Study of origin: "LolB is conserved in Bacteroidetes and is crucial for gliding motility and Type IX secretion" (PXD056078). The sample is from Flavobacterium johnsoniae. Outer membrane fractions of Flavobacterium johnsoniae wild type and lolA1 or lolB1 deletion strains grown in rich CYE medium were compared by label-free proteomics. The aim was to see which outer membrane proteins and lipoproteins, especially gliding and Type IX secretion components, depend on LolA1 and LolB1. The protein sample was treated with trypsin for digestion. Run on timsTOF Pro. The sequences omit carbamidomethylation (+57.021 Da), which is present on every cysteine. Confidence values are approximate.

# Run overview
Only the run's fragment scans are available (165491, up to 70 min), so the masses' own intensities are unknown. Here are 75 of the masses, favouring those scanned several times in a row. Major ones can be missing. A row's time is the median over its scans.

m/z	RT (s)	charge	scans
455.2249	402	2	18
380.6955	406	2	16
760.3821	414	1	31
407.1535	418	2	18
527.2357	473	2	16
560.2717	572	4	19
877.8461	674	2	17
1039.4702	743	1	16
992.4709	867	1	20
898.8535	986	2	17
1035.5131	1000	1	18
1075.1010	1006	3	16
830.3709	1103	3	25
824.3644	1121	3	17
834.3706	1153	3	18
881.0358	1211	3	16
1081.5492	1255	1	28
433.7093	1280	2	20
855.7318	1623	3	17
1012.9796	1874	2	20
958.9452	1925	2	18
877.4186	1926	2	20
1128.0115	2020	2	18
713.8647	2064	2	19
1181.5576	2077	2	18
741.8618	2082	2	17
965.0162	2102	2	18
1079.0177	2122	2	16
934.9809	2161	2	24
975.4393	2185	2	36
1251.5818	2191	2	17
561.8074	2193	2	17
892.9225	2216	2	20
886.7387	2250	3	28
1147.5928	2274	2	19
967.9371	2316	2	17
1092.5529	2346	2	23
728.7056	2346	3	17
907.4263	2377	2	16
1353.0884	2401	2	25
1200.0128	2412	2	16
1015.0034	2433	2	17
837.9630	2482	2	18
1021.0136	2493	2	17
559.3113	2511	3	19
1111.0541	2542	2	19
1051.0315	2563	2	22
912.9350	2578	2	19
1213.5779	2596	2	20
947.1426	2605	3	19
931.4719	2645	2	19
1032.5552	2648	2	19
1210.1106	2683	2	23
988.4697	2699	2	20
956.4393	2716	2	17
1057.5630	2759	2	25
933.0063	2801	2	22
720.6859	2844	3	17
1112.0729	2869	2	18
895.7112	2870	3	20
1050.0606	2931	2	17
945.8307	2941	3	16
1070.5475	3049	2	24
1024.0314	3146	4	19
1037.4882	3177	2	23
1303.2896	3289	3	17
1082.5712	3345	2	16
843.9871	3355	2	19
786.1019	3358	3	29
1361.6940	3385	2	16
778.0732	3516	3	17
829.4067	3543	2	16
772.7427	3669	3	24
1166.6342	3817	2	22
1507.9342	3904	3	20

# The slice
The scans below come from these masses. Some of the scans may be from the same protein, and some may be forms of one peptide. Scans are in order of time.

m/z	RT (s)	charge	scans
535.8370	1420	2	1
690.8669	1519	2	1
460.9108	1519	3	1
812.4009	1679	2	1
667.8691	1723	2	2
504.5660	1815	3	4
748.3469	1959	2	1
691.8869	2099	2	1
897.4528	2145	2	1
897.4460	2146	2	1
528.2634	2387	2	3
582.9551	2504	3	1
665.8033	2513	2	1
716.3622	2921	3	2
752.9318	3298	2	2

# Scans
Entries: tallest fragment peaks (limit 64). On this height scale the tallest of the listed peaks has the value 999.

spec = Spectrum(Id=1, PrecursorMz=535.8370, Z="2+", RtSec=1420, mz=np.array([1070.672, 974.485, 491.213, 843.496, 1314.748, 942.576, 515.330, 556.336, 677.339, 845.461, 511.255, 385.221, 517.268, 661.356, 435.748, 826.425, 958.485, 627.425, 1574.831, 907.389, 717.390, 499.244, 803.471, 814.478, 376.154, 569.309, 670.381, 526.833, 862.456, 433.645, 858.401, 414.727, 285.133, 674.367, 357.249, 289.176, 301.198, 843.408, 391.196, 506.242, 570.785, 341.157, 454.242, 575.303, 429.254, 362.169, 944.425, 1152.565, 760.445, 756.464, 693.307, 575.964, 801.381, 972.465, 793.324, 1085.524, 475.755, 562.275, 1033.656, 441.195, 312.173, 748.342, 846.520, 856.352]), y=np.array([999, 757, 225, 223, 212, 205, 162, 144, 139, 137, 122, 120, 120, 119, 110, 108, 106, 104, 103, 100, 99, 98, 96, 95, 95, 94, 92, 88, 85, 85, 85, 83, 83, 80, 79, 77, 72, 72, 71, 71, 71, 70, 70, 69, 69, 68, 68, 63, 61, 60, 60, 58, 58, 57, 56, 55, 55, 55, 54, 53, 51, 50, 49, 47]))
Peak annotations:
| m/z | ion |
|---|---|
| 515.33 | y5 |
| 756.46 | y7 +QI |
| 843.50 | y8 +S |
| 942.58 | y9 +V |
| 556.34 | b5 |
| 526.83 | precursor-H2O++ |
Likeliest peptide: KVSQIVGALR
Reliability: probable, 90%
Close rivals: -
Source protein: DNA polymerase III subunit delta (SAMN05444388_11068, A0A1M5SNL8)

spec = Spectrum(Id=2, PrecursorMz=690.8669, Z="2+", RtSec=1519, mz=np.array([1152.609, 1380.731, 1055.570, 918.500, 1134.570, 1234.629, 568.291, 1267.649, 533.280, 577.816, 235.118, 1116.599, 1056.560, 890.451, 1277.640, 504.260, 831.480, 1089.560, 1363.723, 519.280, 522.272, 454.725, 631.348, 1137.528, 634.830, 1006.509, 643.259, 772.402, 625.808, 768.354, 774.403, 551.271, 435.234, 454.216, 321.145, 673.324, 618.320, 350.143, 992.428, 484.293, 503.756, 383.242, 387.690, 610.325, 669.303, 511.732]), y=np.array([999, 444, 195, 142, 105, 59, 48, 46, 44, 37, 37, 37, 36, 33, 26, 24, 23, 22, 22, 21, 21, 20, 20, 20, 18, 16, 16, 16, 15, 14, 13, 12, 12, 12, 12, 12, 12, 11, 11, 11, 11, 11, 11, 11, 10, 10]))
Peak annotations:
| m/z | ion |
|---|---|
| 383.24 | y3 +HVK |
| 484.29 | y4 +T |
| 631.35 | y5 +F |
| 831.48 | y7 +SI |
| 918.50 | y8 +S |
| 1055.57 | y9 +H |
| 1152.61 | y10 +P |
| 1267.65 | y11 +D |
| 568.29 | b10++ |
| 1234.63 | b11 +V |
| 519.28 | y9-H2O++ |
| 625.81 | y11-NH3++ |
| 1380.73 | precursor |
| 235.12 | int. PH |
| 522.27 | int. PHSSI |
Likeliest peptide: LDPHSSIFTHVK
Reliability: secure, 99%
Close rivals: -
Source protein: Dehydrogenase (Flavoprotein) (SAMN05444388_101839, A0A1M5HFF3)

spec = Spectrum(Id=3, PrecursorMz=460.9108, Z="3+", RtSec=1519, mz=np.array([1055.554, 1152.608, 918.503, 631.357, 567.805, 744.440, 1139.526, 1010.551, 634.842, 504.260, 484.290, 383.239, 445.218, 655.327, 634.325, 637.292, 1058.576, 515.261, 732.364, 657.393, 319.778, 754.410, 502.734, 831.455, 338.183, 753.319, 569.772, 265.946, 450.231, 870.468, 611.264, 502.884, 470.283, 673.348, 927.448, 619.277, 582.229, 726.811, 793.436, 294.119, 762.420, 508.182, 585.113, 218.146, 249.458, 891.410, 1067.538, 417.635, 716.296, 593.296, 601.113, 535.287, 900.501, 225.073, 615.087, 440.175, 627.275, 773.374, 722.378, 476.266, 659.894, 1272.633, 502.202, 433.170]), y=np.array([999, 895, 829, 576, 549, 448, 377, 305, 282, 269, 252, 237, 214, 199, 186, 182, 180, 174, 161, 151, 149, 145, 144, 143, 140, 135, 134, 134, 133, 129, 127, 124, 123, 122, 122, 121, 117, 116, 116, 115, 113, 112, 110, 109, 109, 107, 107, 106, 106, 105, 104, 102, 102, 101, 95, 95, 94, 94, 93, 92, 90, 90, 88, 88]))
The same neutral mass as scan 2, in a different charge state and at about the same time. Shared peaks include scan 2's y3, y4, y5, y8, y9 and y10.
Peak annotations:
| m/z | ion |
|---|---|
| 383.24 | y3 +HVK |
| 484.29 | y4 +T |
| 631.36 | y5 +F |
| 744.44 | y6 +I |
| 918.50 | y8 +SS |
| 1055.55 | y9 +H |
| 1152.61 | y10 +P |
| 634.33 | y11++ +D |
| 637.29 | b6 |
| 900.50 | y8-H2O |
| 567.81 | y10-H2O++ |
| 445.22 | b4-H2O |
| 619.28 | b6-H2O |
| 732.36 | b7-H2O |
| 338.18 | int. THV |
Likeliest peptide: LDPHSSIFTHVK
Reliability: secure, 99%
Close rivals: -
Source protein: Dehydrogenase (Flavoprotein) (SAMN05444388_101839, A0A1M5HFF3)

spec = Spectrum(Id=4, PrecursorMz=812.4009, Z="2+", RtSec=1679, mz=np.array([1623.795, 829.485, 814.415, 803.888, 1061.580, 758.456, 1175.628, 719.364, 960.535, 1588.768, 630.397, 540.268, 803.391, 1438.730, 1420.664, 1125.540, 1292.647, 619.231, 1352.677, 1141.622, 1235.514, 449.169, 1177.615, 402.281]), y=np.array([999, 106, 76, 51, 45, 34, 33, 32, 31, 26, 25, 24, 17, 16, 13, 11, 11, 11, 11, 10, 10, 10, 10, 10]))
Peak annotations:
| m/z | ion |
|---|---|
| 402.28 | y3 +VRK |
| 630.40 | y5 +EV |
| 758.46 | y6 +Q |
| 829.49 | y7 +A |
| 960.54 | y8 +M |
| 1061.58 | y9 +T |
| 1175.63 | y10 +N |
| 719.36 | y12++ +FD |
| 449.17 | b4 |
| 803.39 | precursor-H2O++ |
| 803.89 | precursor-NH3++ |
| 1623.80 | precursor |
Likeliest peptide: ADFDNTMAQEVVRK
Reliability: secure, 99%
Close rivals: -
Source protein: Dehydrogenase (Flavoprotein) (SAMN05444388_101839, A0A1M5HFF3)

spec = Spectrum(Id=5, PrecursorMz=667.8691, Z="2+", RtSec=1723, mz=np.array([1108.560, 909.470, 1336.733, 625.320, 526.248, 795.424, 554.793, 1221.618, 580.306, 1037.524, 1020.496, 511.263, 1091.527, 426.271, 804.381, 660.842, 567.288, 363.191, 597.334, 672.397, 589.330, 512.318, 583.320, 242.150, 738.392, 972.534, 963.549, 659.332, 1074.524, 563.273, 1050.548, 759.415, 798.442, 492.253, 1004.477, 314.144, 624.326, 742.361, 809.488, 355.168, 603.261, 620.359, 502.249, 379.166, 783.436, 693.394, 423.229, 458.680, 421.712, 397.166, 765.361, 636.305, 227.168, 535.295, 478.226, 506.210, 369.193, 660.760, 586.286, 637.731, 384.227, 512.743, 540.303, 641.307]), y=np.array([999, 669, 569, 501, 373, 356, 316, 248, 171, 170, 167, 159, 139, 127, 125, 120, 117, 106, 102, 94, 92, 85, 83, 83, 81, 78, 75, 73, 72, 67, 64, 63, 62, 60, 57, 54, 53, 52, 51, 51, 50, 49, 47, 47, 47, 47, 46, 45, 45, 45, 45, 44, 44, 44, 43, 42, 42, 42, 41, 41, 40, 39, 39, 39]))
Peak annotations:
| m/z | ion |
|---|---|
| 363.19 | y3 +ESK |
| 526.25 | y4 +Y |
| 625.32 | y5 +V |
| 738.39 | y6 +I |
| 795.42 | y7 +G |
| 909.47 | y8 +N |
| 1037.52 | y9 +Q |
| 1108.56 | y10 +A |
| 554.79 | y10++ |
| 426.27 | b4 |
| 597.33 | b6 +NG |
| 809.49 | b8 +IV |
| 1020.50 | y9-NH3 |
| 1091.53 | y10-NH3 |
| 580.31 | b6-NH3 |
| 693.39 | b7-NH3 |
| 314.14 | int. AQN |
| 384.23 | int. NGIV |
Likeliest peptide: LLAQNGIVYESK
Reliability: secure, 99%
Close rivals: -
Source protein: DNA polymerase III subunit delta (SAMN05444388_11068, A0A1M5SNL8)

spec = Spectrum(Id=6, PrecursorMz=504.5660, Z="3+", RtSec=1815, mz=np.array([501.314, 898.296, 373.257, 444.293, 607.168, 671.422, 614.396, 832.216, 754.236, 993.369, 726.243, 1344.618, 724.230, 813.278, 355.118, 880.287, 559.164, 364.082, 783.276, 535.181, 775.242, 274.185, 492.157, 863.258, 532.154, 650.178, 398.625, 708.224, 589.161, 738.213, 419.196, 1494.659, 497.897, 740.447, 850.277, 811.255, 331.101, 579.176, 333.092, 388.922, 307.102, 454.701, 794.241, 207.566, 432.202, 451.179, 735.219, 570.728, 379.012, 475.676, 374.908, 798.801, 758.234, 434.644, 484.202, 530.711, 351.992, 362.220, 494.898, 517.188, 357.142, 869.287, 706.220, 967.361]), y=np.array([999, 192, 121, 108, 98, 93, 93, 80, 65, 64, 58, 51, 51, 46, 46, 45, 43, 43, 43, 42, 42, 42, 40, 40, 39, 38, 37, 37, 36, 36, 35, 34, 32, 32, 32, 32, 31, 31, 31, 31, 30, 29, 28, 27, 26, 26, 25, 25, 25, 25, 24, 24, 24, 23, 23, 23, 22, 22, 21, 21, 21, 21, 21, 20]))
Peak annotations:
| m/z | ion |
|---|---|
| 274.19 | y2 +VR |
| 373.26 | y3 +V |
| 993.37 | b9-NH3 |
Likeliest peptide: ADFDNTM[Oxidation]AQEVVR
Reliability: uncertain, 60%
Close rivals: -
Source protein: Dehydrogenase (Flavoprotein) (SAMN05444388_101839, A0A1M5HFF3), if the peptide is right

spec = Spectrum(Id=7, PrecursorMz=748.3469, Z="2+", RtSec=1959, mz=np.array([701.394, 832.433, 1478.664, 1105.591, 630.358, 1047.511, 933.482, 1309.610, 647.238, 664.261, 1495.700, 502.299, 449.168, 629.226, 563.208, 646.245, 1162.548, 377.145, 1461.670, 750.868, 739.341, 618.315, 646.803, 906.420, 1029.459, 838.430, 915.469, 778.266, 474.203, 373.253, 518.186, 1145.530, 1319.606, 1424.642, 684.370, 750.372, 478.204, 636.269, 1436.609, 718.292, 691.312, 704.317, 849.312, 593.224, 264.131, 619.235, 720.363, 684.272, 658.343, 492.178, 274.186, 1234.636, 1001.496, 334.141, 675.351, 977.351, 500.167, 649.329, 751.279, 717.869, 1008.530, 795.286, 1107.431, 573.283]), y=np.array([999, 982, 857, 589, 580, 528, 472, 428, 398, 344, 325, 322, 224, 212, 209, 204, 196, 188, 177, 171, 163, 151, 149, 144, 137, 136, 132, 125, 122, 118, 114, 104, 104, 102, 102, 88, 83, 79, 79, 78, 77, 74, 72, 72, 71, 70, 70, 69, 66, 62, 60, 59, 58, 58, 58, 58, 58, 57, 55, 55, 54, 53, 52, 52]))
Relative to scan 4, this peptide measures about 128.11 Da lighter. The peaks in common include that scan's b4. Shifted by that mass: that scan's y5 to 502.30 (y4 here), y6 to 630.36 (y5 here), y7 to 701.39 (y6 here), y8 to 832.43 (y7 here), y9 to 933.48 (y8 here).
Peak annotations:
| m/z | ion |
|---|---|
| 274.19 | y2 +VR |
| 373.25 | y3 +V |
| 502.30 | y4 +E |
| 630.36 | y5 +Q |
| 701.39 | y6 +A |
| 832.43 | y7 +M |
| 933.48 | y8 +T |
| 1047.51 | y9 +N |
| 1162.55 | y10 +D |
| 1309.61 | y11 +F |
| 1424.64 | y12 +D |
| 334.14 | b3 +ADF |
| 449.17 | b4 +D |
| 563.21 | b5 +N |
| 664.26 | b6 +T |
| 795.29 | b7 +M |
| 684.37 | y6-NH3 |
| 915.47 | y8-H2O |
| 1145.53 | y10-NH3 |
| 646.80 | y11-NH3++ |
| 704.32 | y12-NH3++ |
| 646.25 | b6-H2O |
| 647.24 | b6-NH3 |
| 778.27 | b7-NH3 |
| 849.31 | b8-NH3 |
| 977.35 | b9-NH3 |
| 739.34 | precursor-H2O++ |
| 377.15 | int. FDN |
Likeliest peptide: ADFDNTMAQEVVR
Reliability: secure, 99%
Close rivals: -
Source protein: Dehydrogenase (Flavoprotein) (SAMN05444388_101839, A0A1M5HFF3)

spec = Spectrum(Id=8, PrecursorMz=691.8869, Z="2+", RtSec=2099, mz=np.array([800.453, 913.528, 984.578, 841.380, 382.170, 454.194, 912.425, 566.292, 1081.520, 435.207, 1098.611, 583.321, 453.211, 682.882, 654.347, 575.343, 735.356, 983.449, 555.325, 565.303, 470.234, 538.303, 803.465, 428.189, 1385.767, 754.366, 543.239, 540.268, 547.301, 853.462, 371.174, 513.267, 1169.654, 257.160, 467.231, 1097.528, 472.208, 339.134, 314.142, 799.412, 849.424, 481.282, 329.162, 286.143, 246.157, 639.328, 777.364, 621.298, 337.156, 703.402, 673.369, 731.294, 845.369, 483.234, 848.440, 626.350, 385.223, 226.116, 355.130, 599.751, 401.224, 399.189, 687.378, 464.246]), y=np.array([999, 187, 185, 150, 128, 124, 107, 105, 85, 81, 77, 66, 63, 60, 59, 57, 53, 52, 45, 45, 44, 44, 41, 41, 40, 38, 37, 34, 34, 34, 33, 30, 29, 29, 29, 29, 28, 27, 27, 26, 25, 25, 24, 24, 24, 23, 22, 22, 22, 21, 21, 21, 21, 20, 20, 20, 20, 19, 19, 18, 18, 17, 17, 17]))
Peak annotations:
| m/z | ion |
|---|---|
| 575.34 | y5 |
| 703.40 | y6 +Q |
| 800.45 | y7 +P |
| 913.53 | y8 +L |
| 984.58 | y9 +A |
| 1098.61 | y10 +N |
| 1169.65 | y11 +A |
| 470.23 | b6 |
| 583.32 | b7 +L |
| 382.17 | b5-NH3 |
| 453.21 | b6-NH3 |
| 565.30 | b7-H2O |
| 566.29 | b7-NH3 |
| 555.33 | a7 |
| 682.88 | precursor-H2O++ |
| 654.35 | int. PQSDLL |
Likeliest peptide: GVGANALPQSDLLK
Reliability: secure, 99%
Close rivals: -
Source protein: DNA polymerase III subunit delta (SAMN05444388_11068, A0A1M5SNL8)

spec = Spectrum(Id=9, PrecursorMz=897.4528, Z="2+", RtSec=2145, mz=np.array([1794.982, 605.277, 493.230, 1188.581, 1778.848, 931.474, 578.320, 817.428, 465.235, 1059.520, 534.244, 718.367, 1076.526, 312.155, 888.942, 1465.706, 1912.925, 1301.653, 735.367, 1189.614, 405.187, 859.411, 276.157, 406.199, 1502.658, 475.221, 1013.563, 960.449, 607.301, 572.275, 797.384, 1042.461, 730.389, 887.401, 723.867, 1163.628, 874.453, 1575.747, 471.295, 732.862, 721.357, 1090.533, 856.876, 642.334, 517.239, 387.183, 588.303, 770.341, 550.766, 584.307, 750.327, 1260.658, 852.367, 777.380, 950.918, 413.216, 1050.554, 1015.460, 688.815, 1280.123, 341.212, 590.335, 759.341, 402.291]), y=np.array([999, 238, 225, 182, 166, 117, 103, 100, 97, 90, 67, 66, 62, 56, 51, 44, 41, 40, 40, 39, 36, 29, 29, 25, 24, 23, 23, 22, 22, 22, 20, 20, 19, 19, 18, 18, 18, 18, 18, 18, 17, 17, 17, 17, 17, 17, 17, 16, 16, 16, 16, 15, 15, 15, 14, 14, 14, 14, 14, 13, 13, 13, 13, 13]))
Peak annotations:
| m/z | ion |
|---|---|
| 276.16 | y2 +EK |
| 534.24 | y4 +EE |
| 605.28 | y5 +A |
| 718.37 | y6 +L |
| 817.43 | y7 +V |
| 931.47 | y8 +N |
| 1059.52 | y9 +Q |
| 1188.58 | y10 +E |
| 1301.65 | y11 +I |
| 732.86 | y12++ +Y |
| 797.38 | y13++ +E |
| 493.23 | b4 |
| 735.37 | b6 +IE |
| 1076.53 | b9 +QNV |
| 1189.61 | b10 +L |
| 1260.66 | b11 +A |
| 387.18 | y3-H2O |
| 642.33 | y11-H2O++ |
| 723.87 | y12-H2O++ |
| 1575.75 | y13-H2O |
| 312.16 | b3-H2O |
| 475.22 | b4-H2O |
| 588.30 | b5-H2O |
| 960.45 | b8-NH3 |
| 465.24 | a4 |
| 888.94 | precursor-NH3++ |
| 406.20 | int. EYI |
Likeliest peptide: LSEYIEQNVLAEEEK
Reliability: probable, 90%
Close rivals: -
Source protein: DNA polymerase III subunit delta (SAMN05444388_11068, A0A1M5SNL8)

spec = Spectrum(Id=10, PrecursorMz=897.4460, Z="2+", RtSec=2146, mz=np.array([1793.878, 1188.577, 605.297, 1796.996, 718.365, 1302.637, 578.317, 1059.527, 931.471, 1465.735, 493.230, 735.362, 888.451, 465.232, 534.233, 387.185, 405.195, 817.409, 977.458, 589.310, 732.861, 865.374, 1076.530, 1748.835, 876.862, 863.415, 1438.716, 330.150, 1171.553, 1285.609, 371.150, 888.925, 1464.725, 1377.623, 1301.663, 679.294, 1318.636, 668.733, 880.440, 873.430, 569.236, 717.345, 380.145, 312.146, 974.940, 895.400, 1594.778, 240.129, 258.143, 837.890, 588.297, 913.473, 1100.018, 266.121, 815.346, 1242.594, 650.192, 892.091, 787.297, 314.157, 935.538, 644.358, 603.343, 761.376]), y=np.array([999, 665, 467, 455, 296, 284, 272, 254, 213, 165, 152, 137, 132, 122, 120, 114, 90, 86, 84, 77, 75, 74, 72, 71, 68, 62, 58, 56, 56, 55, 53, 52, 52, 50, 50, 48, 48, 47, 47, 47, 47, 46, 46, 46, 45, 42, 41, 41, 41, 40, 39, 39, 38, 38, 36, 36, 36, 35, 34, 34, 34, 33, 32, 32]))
Same precursor as scan 9 and at about the same time. Recurring here: scan 9's b9, y4, y6, y8, y9, y10, y11 and y12++.
Peak annotations:
| m/z | ion |
|---|---|
| 405.20 | y3 +EEK |
| 534.23 | y4 +E |
| 718.37 | y6 +LA |
| 931.47 | y8 +NV |
| 1059.53 | y9 +Q |
| 1188.58 | y10 +E |
| 1301.66 | y11 +I |
| 1464.73 | y12 +Y |
| 732.86 | y12++ |
| 493.23 | b4 |
| 735.36 | b6 +IE |
| 863.42 | b7 +Q |
| 977.46 | b8 +N |
| 1076.53 | b9 +V |
| 258.14 | y2-H2O |
| 387.19 | y3-H2O |
| 913.47 | y8-H2O |
| 1171.55 | y10-NH3 |
| 588.30 | b5-H2O |
| 717.35 | b6-H2O |
| 465.23 | a4 |
| 888.45 | precursor-H2O++ |
| 888.93 | precursor-NH3++ |
| 1793.88 | precursor |
| 380.15 | int. SEY |
Likeliest peptide: LSEYIEQNVLAEEEK
Reliability: secure, 99%
Close rivals: -
Source protein: DNA polymerase III subunit delta (SAMN05444388_11068, A0A1M5SNL8)

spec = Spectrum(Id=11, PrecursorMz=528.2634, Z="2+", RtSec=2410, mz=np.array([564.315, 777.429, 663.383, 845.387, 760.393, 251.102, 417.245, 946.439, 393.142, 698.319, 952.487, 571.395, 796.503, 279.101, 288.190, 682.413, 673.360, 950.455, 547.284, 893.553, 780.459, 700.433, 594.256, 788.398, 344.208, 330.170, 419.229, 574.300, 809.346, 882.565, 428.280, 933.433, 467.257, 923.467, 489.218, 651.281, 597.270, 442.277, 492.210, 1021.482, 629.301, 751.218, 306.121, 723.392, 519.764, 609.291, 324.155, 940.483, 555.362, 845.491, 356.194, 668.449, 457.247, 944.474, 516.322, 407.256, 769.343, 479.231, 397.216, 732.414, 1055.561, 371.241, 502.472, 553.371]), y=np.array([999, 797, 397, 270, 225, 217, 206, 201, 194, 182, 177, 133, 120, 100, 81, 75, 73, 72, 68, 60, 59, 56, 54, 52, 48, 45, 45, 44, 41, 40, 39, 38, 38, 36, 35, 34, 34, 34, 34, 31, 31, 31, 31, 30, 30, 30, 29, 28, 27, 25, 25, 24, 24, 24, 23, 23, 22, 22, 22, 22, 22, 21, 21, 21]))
Peak annotations:
| m/z | ion |
|---|---|
| 417.25 | y3 +ELR |
| 564.32 | y4 +F |
| 663.38 | y5 +V |
| 777.43 | y6 +N |
| 940.48 | y7 +Y |
| 279.10 | b2 +DY |
| 393.14 | b3 +N |
| 492.21 | b4 +V |
| 547.28 | y4-NH3 |
| 760.39 | y6-NH3 |
| 923.47 | y7-NH3 |
| 251.10 | a2 |
Likeliest peptide: DYNVFELR
Reliability: secure, 99%
Close rivals: -
Source protein: DNA polymerase III subunit delta (SAMN05444388_11068, A0A1M5SNL8)

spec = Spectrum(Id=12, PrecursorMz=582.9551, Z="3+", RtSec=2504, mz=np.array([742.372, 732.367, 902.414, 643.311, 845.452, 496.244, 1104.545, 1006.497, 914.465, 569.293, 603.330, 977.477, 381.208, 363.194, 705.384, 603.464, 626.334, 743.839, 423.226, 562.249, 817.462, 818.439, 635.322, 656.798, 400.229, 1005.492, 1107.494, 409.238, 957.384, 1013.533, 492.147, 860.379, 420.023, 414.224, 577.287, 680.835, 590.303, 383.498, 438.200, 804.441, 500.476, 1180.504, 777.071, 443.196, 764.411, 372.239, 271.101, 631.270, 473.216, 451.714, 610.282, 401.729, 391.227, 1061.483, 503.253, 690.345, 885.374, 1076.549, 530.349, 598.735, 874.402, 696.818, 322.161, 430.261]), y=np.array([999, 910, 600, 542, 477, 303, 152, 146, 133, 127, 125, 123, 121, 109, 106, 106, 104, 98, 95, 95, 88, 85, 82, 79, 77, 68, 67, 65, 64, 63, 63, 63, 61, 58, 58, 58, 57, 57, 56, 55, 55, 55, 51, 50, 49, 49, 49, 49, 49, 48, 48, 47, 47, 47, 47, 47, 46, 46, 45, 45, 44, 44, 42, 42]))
Peak annotations:
| m/z | ion |
|---|---|
| 381.21 | y3 +FSK |
| 496.24 | y4 +D |
| 643.31 | y5 +F |
| 322.16 | y5++ |
| 742.37 | y6 +V |
| 902.41 | y7 +C |
| 451.71 | y7++ |
| 743.84 | y12++ |
| 603.33 | b5 |
| 732.37 | b6 +E |
| 845.45 | b7 +I |
| 423.23 | b7++ |
| 1005.49 | b8 +C |
| 503.25 | b8++ |
| 1104.55 | b9 +V |
| 885.37 | y7-NH3 |
| 443.20 | y7-NH3++ |
| 656.80 | y11-H2O++ |
| 400.23 | b3-NH3 |
| 414.22 | b7-H2O++ |
| 817.46 | a7 |
| 577.29 | precursor-NH3+++ |
Likeliest peptide: FIRGEEICVFDFSK
Reliability: secure, 99%
Close rivals: -
Source protein: Dehydrogenase (Flavoprotein) (SAMN05444388_101839, A0A1M5HFF3)

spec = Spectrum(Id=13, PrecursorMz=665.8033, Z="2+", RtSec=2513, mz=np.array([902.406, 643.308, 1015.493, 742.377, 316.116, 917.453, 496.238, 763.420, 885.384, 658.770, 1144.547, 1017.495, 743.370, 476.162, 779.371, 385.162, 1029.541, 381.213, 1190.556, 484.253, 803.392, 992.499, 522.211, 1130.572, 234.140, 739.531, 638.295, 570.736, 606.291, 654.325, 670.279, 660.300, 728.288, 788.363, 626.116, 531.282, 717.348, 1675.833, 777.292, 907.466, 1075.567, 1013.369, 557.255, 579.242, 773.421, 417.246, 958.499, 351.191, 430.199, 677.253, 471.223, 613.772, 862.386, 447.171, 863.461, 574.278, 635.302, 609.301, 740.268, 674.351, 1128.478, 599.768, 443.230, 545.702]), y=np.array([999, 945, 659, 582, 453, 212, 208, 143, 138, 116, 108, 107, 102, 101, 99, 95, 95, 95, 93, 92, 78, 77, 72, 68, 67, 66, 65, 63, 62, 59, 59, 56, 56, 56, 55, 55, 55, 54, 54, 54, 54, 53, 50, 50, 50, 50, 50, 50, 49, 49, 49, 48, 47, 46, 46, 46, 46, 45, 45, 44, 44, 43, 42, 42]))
Compared with scan 12, this peptide measures about 416.25 Da lighter. Recurring here: that scan's y3, y4, y5, y6 and y7. Shifted by that mass: that scan's b6 to 316.12 (b3 here).
Peak annotations:
| m/z | ion |
|---|---|
| 381.21 | y3 +FSK |
| 496.24 | y4 +D |
| 643.31 | y5 +F |
| 742.38 | y6 +V |
| 902.41 | y7 +C |
| 1015.49 | y8 +I |
| 316.12 | b3 +GEE |
| 885.38 | y7-NH3 |
| 670.28 | b6-H2O |
Likeliest peptide: GEEICVFDFSK
Reliability: secure, 99%
Close rivals: -
Source protein: Dehydrogenase (Flavoprotein) (SAMN05444388_101839, A0A1M5HFF3)

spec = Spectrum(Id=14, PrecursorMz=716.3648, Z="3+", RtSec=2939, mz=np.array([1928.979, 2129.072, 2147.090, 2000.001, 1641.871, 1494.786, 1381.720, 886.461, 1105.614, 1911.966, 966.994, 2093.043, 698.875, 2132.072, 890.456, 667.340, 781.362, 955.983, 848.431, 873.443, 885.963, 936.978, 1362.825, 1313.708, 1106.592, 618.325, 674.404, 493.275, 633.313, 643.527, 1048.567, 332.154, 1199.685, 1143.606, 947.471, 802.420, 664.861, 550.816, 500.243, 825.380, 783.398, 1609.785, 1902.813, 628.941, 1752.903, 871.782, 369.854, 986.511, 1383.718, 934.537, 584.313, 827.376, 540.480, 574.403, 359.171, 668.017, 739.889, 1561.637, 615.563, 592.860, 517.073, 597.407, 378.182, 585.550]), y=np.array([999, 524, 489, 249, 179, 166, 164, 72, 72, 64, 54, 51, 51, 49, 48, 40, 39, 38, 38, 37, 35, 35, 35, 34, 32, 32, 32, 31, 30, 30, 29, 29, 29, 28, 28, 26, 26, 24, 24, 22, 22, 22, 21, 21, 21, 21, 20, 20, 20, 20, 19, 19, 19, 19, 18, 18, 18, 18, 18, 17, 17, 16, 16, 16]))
Peak annotations:
| m/z | ion |
|---|---|
| 1105.61 | y9 |
| 1381.72 | y11 +FE |
| 1494.79 | y12 +L |
| 1641.87 | y13 +F |
| 885.96 | y14++ +E |
| 1928.98 | y16 +GT |
| 2000.00 | y17 +A |
| 1752.90 | y14-H2O |
| 1911.97 | y16-NH3 |
| 955.98 | y16-H2O++ |
| 359.17 | b4-H2O |
| 2147.09 | precursor |
| 886.46 | y14++ iso1 |
Likeliest peptide: FAGTEFLFEPVKLENYSR
Reliability: probable, 90%
Close rivals: -
Source protein: Dehydrogenase (Flavoprotein) (SAMN05444388_101839, A0A1M5HFF3)

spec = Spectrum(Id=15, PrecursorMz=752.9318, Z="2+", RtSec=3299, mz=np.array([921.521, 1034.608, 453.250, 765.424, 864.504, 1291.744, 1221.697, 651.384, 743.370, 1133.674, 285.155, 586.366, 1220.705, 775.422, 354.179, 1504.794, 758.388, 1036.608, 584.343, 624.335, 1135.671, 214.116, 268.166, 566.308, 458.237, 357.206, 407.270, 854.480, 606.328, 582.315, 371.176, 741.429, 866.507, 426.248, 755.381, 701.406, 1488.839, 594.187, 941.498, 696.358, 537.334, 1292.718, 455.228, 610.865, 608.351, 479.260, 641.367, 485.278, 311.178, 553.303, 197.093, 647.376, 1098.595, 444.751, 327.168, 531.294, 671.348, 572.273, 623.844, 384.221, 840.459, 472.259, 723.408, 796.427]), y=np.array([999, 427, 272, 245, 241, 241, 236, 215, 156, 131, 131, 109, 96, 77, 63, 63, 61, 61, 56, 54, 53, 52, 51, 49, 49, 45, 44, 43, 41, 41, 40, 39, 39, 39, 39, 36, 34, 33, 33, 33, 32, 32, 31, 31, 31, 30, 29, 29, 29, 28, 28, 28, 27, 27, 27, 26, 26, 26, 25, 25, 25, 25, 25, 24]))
Peak annotations:
| m/z | ion |
|---|---|
| 407.27 | y3 +FLK |
| 651.38 | y5 +PF |
| 765.42 | y6 +N |
| 864.50 | y7 +V |
| 921.52 | y8 +G |
| 1034.61 | y9 +L |
| 1133.67 | y10 +V |
| 1220.71 | y11 +S |
| 610.87 | y11++ |
| 1291.74 | y12 +A |
| 214.12 | b2 +NV |
| 285.16 | b3 +A |
| 584.34 | b6 +SVL |
| 641.37 | b7 +G |
| 854.48 | b9 +VN |
| 1098.60 | b11 +PF |
| 197.09 | b2-NH3 |
| 354.18 | b4-H2O |
| 453.25 | b5-H2O |
| 624.34 | b7-NH3 |
| 723.41 | b8-NH3 |
Likeliest peptide: NVASVLGVNPFFLK
Reliability: secure, 99%
Close rivals: -
Source protein: DNA polymerase III subunit delta (SAMN05444388_11068, A0A1M5SNL8)

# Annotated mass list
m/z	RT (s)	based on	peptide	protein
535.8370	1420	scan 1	KVSQIVGALR	DNA polymerase III subunit delta (A0A1M5SNL8)
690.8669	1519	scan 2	LDPHSSIFTHVK	Dehydrogenase (Flavoprotein) (A0A1M5HFF3)
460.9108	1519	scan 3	LDPHSSIFTHVK	Dehydrogenase (Flavoprotein) (A0A1M5HFF3)
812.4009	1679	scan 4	ADFDNTMAQEVVRK	Dehydrogenase (Flavoprotein) (A0A1M5HFF3)
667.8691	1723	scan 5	LLAQNGIVYESK	DNA polymerase III subunit delta (A0A1M5SNL8)
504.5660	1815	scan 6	ADFDNTM[Oxidation]AQEVVR (uncertain)	Dehydrogenase (Flavoprotein) (A0A1M5HFF3), if the peptide is right
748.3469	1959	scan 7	ADFDNTMAQEVVR	Dehydrogenase (Flavoprotein) (A0A1M5HFF3)
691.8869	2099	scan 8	GVGANALPQSDLLK	DNA polymerase III subunit delta (A0A1M5SNL8)
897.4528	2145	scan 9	LSEYIEQNVLAEEEK	DNA polymerase III subunit delta (A0A1M5SNL8)
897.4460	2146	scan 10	LSEYIEQNVLAEEEK	DNA polymerase III subunit delta (A0A1M5SNL8)
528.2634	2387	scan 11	DYNVFELR	DNA polymerase III subunit delta (A0A1M5SNL8)
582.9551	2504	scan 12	FIRGEEICVFDFSK	Dehydrogenase (Flavoprotein) (A0A1M5HFF3)
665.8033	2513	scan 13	GEEICVFDFSK	Dehydrogenase (Flavoprotein) (A0A1M5HFF3)
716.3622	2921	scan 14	FAGTEFLFEPVKLENYSR	Dehydrogenase (Flavoprotein) (A0A1M5HFF3)
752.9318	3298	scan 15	NVASVLGVNPFFLK	DNA polymerase III subunit delta (A0A1M5SNL8)

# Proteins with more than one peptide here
- Scans 1, 5, 8, 9, 10, 11 and 15: 6 peptides of DNA polymerase III subunit delta (SAMN05444388_11068, A0A1M5SNL8). These scans cover residues 33-47, 126-137, 209-216, 270-283, 296-305 and 313-326 of its 334 residues.
- Scans 2, 3, 4, 7, 12, 13 and 14: 6 peptides of Dehydrogenase (Flavoprotein) (SAMN05444388_101839, A0A1M5HFF3). These scans cover residues 78-91, 106-119, 180-191 and 263-280 of its 416 residues. Scan 6 may belong here too.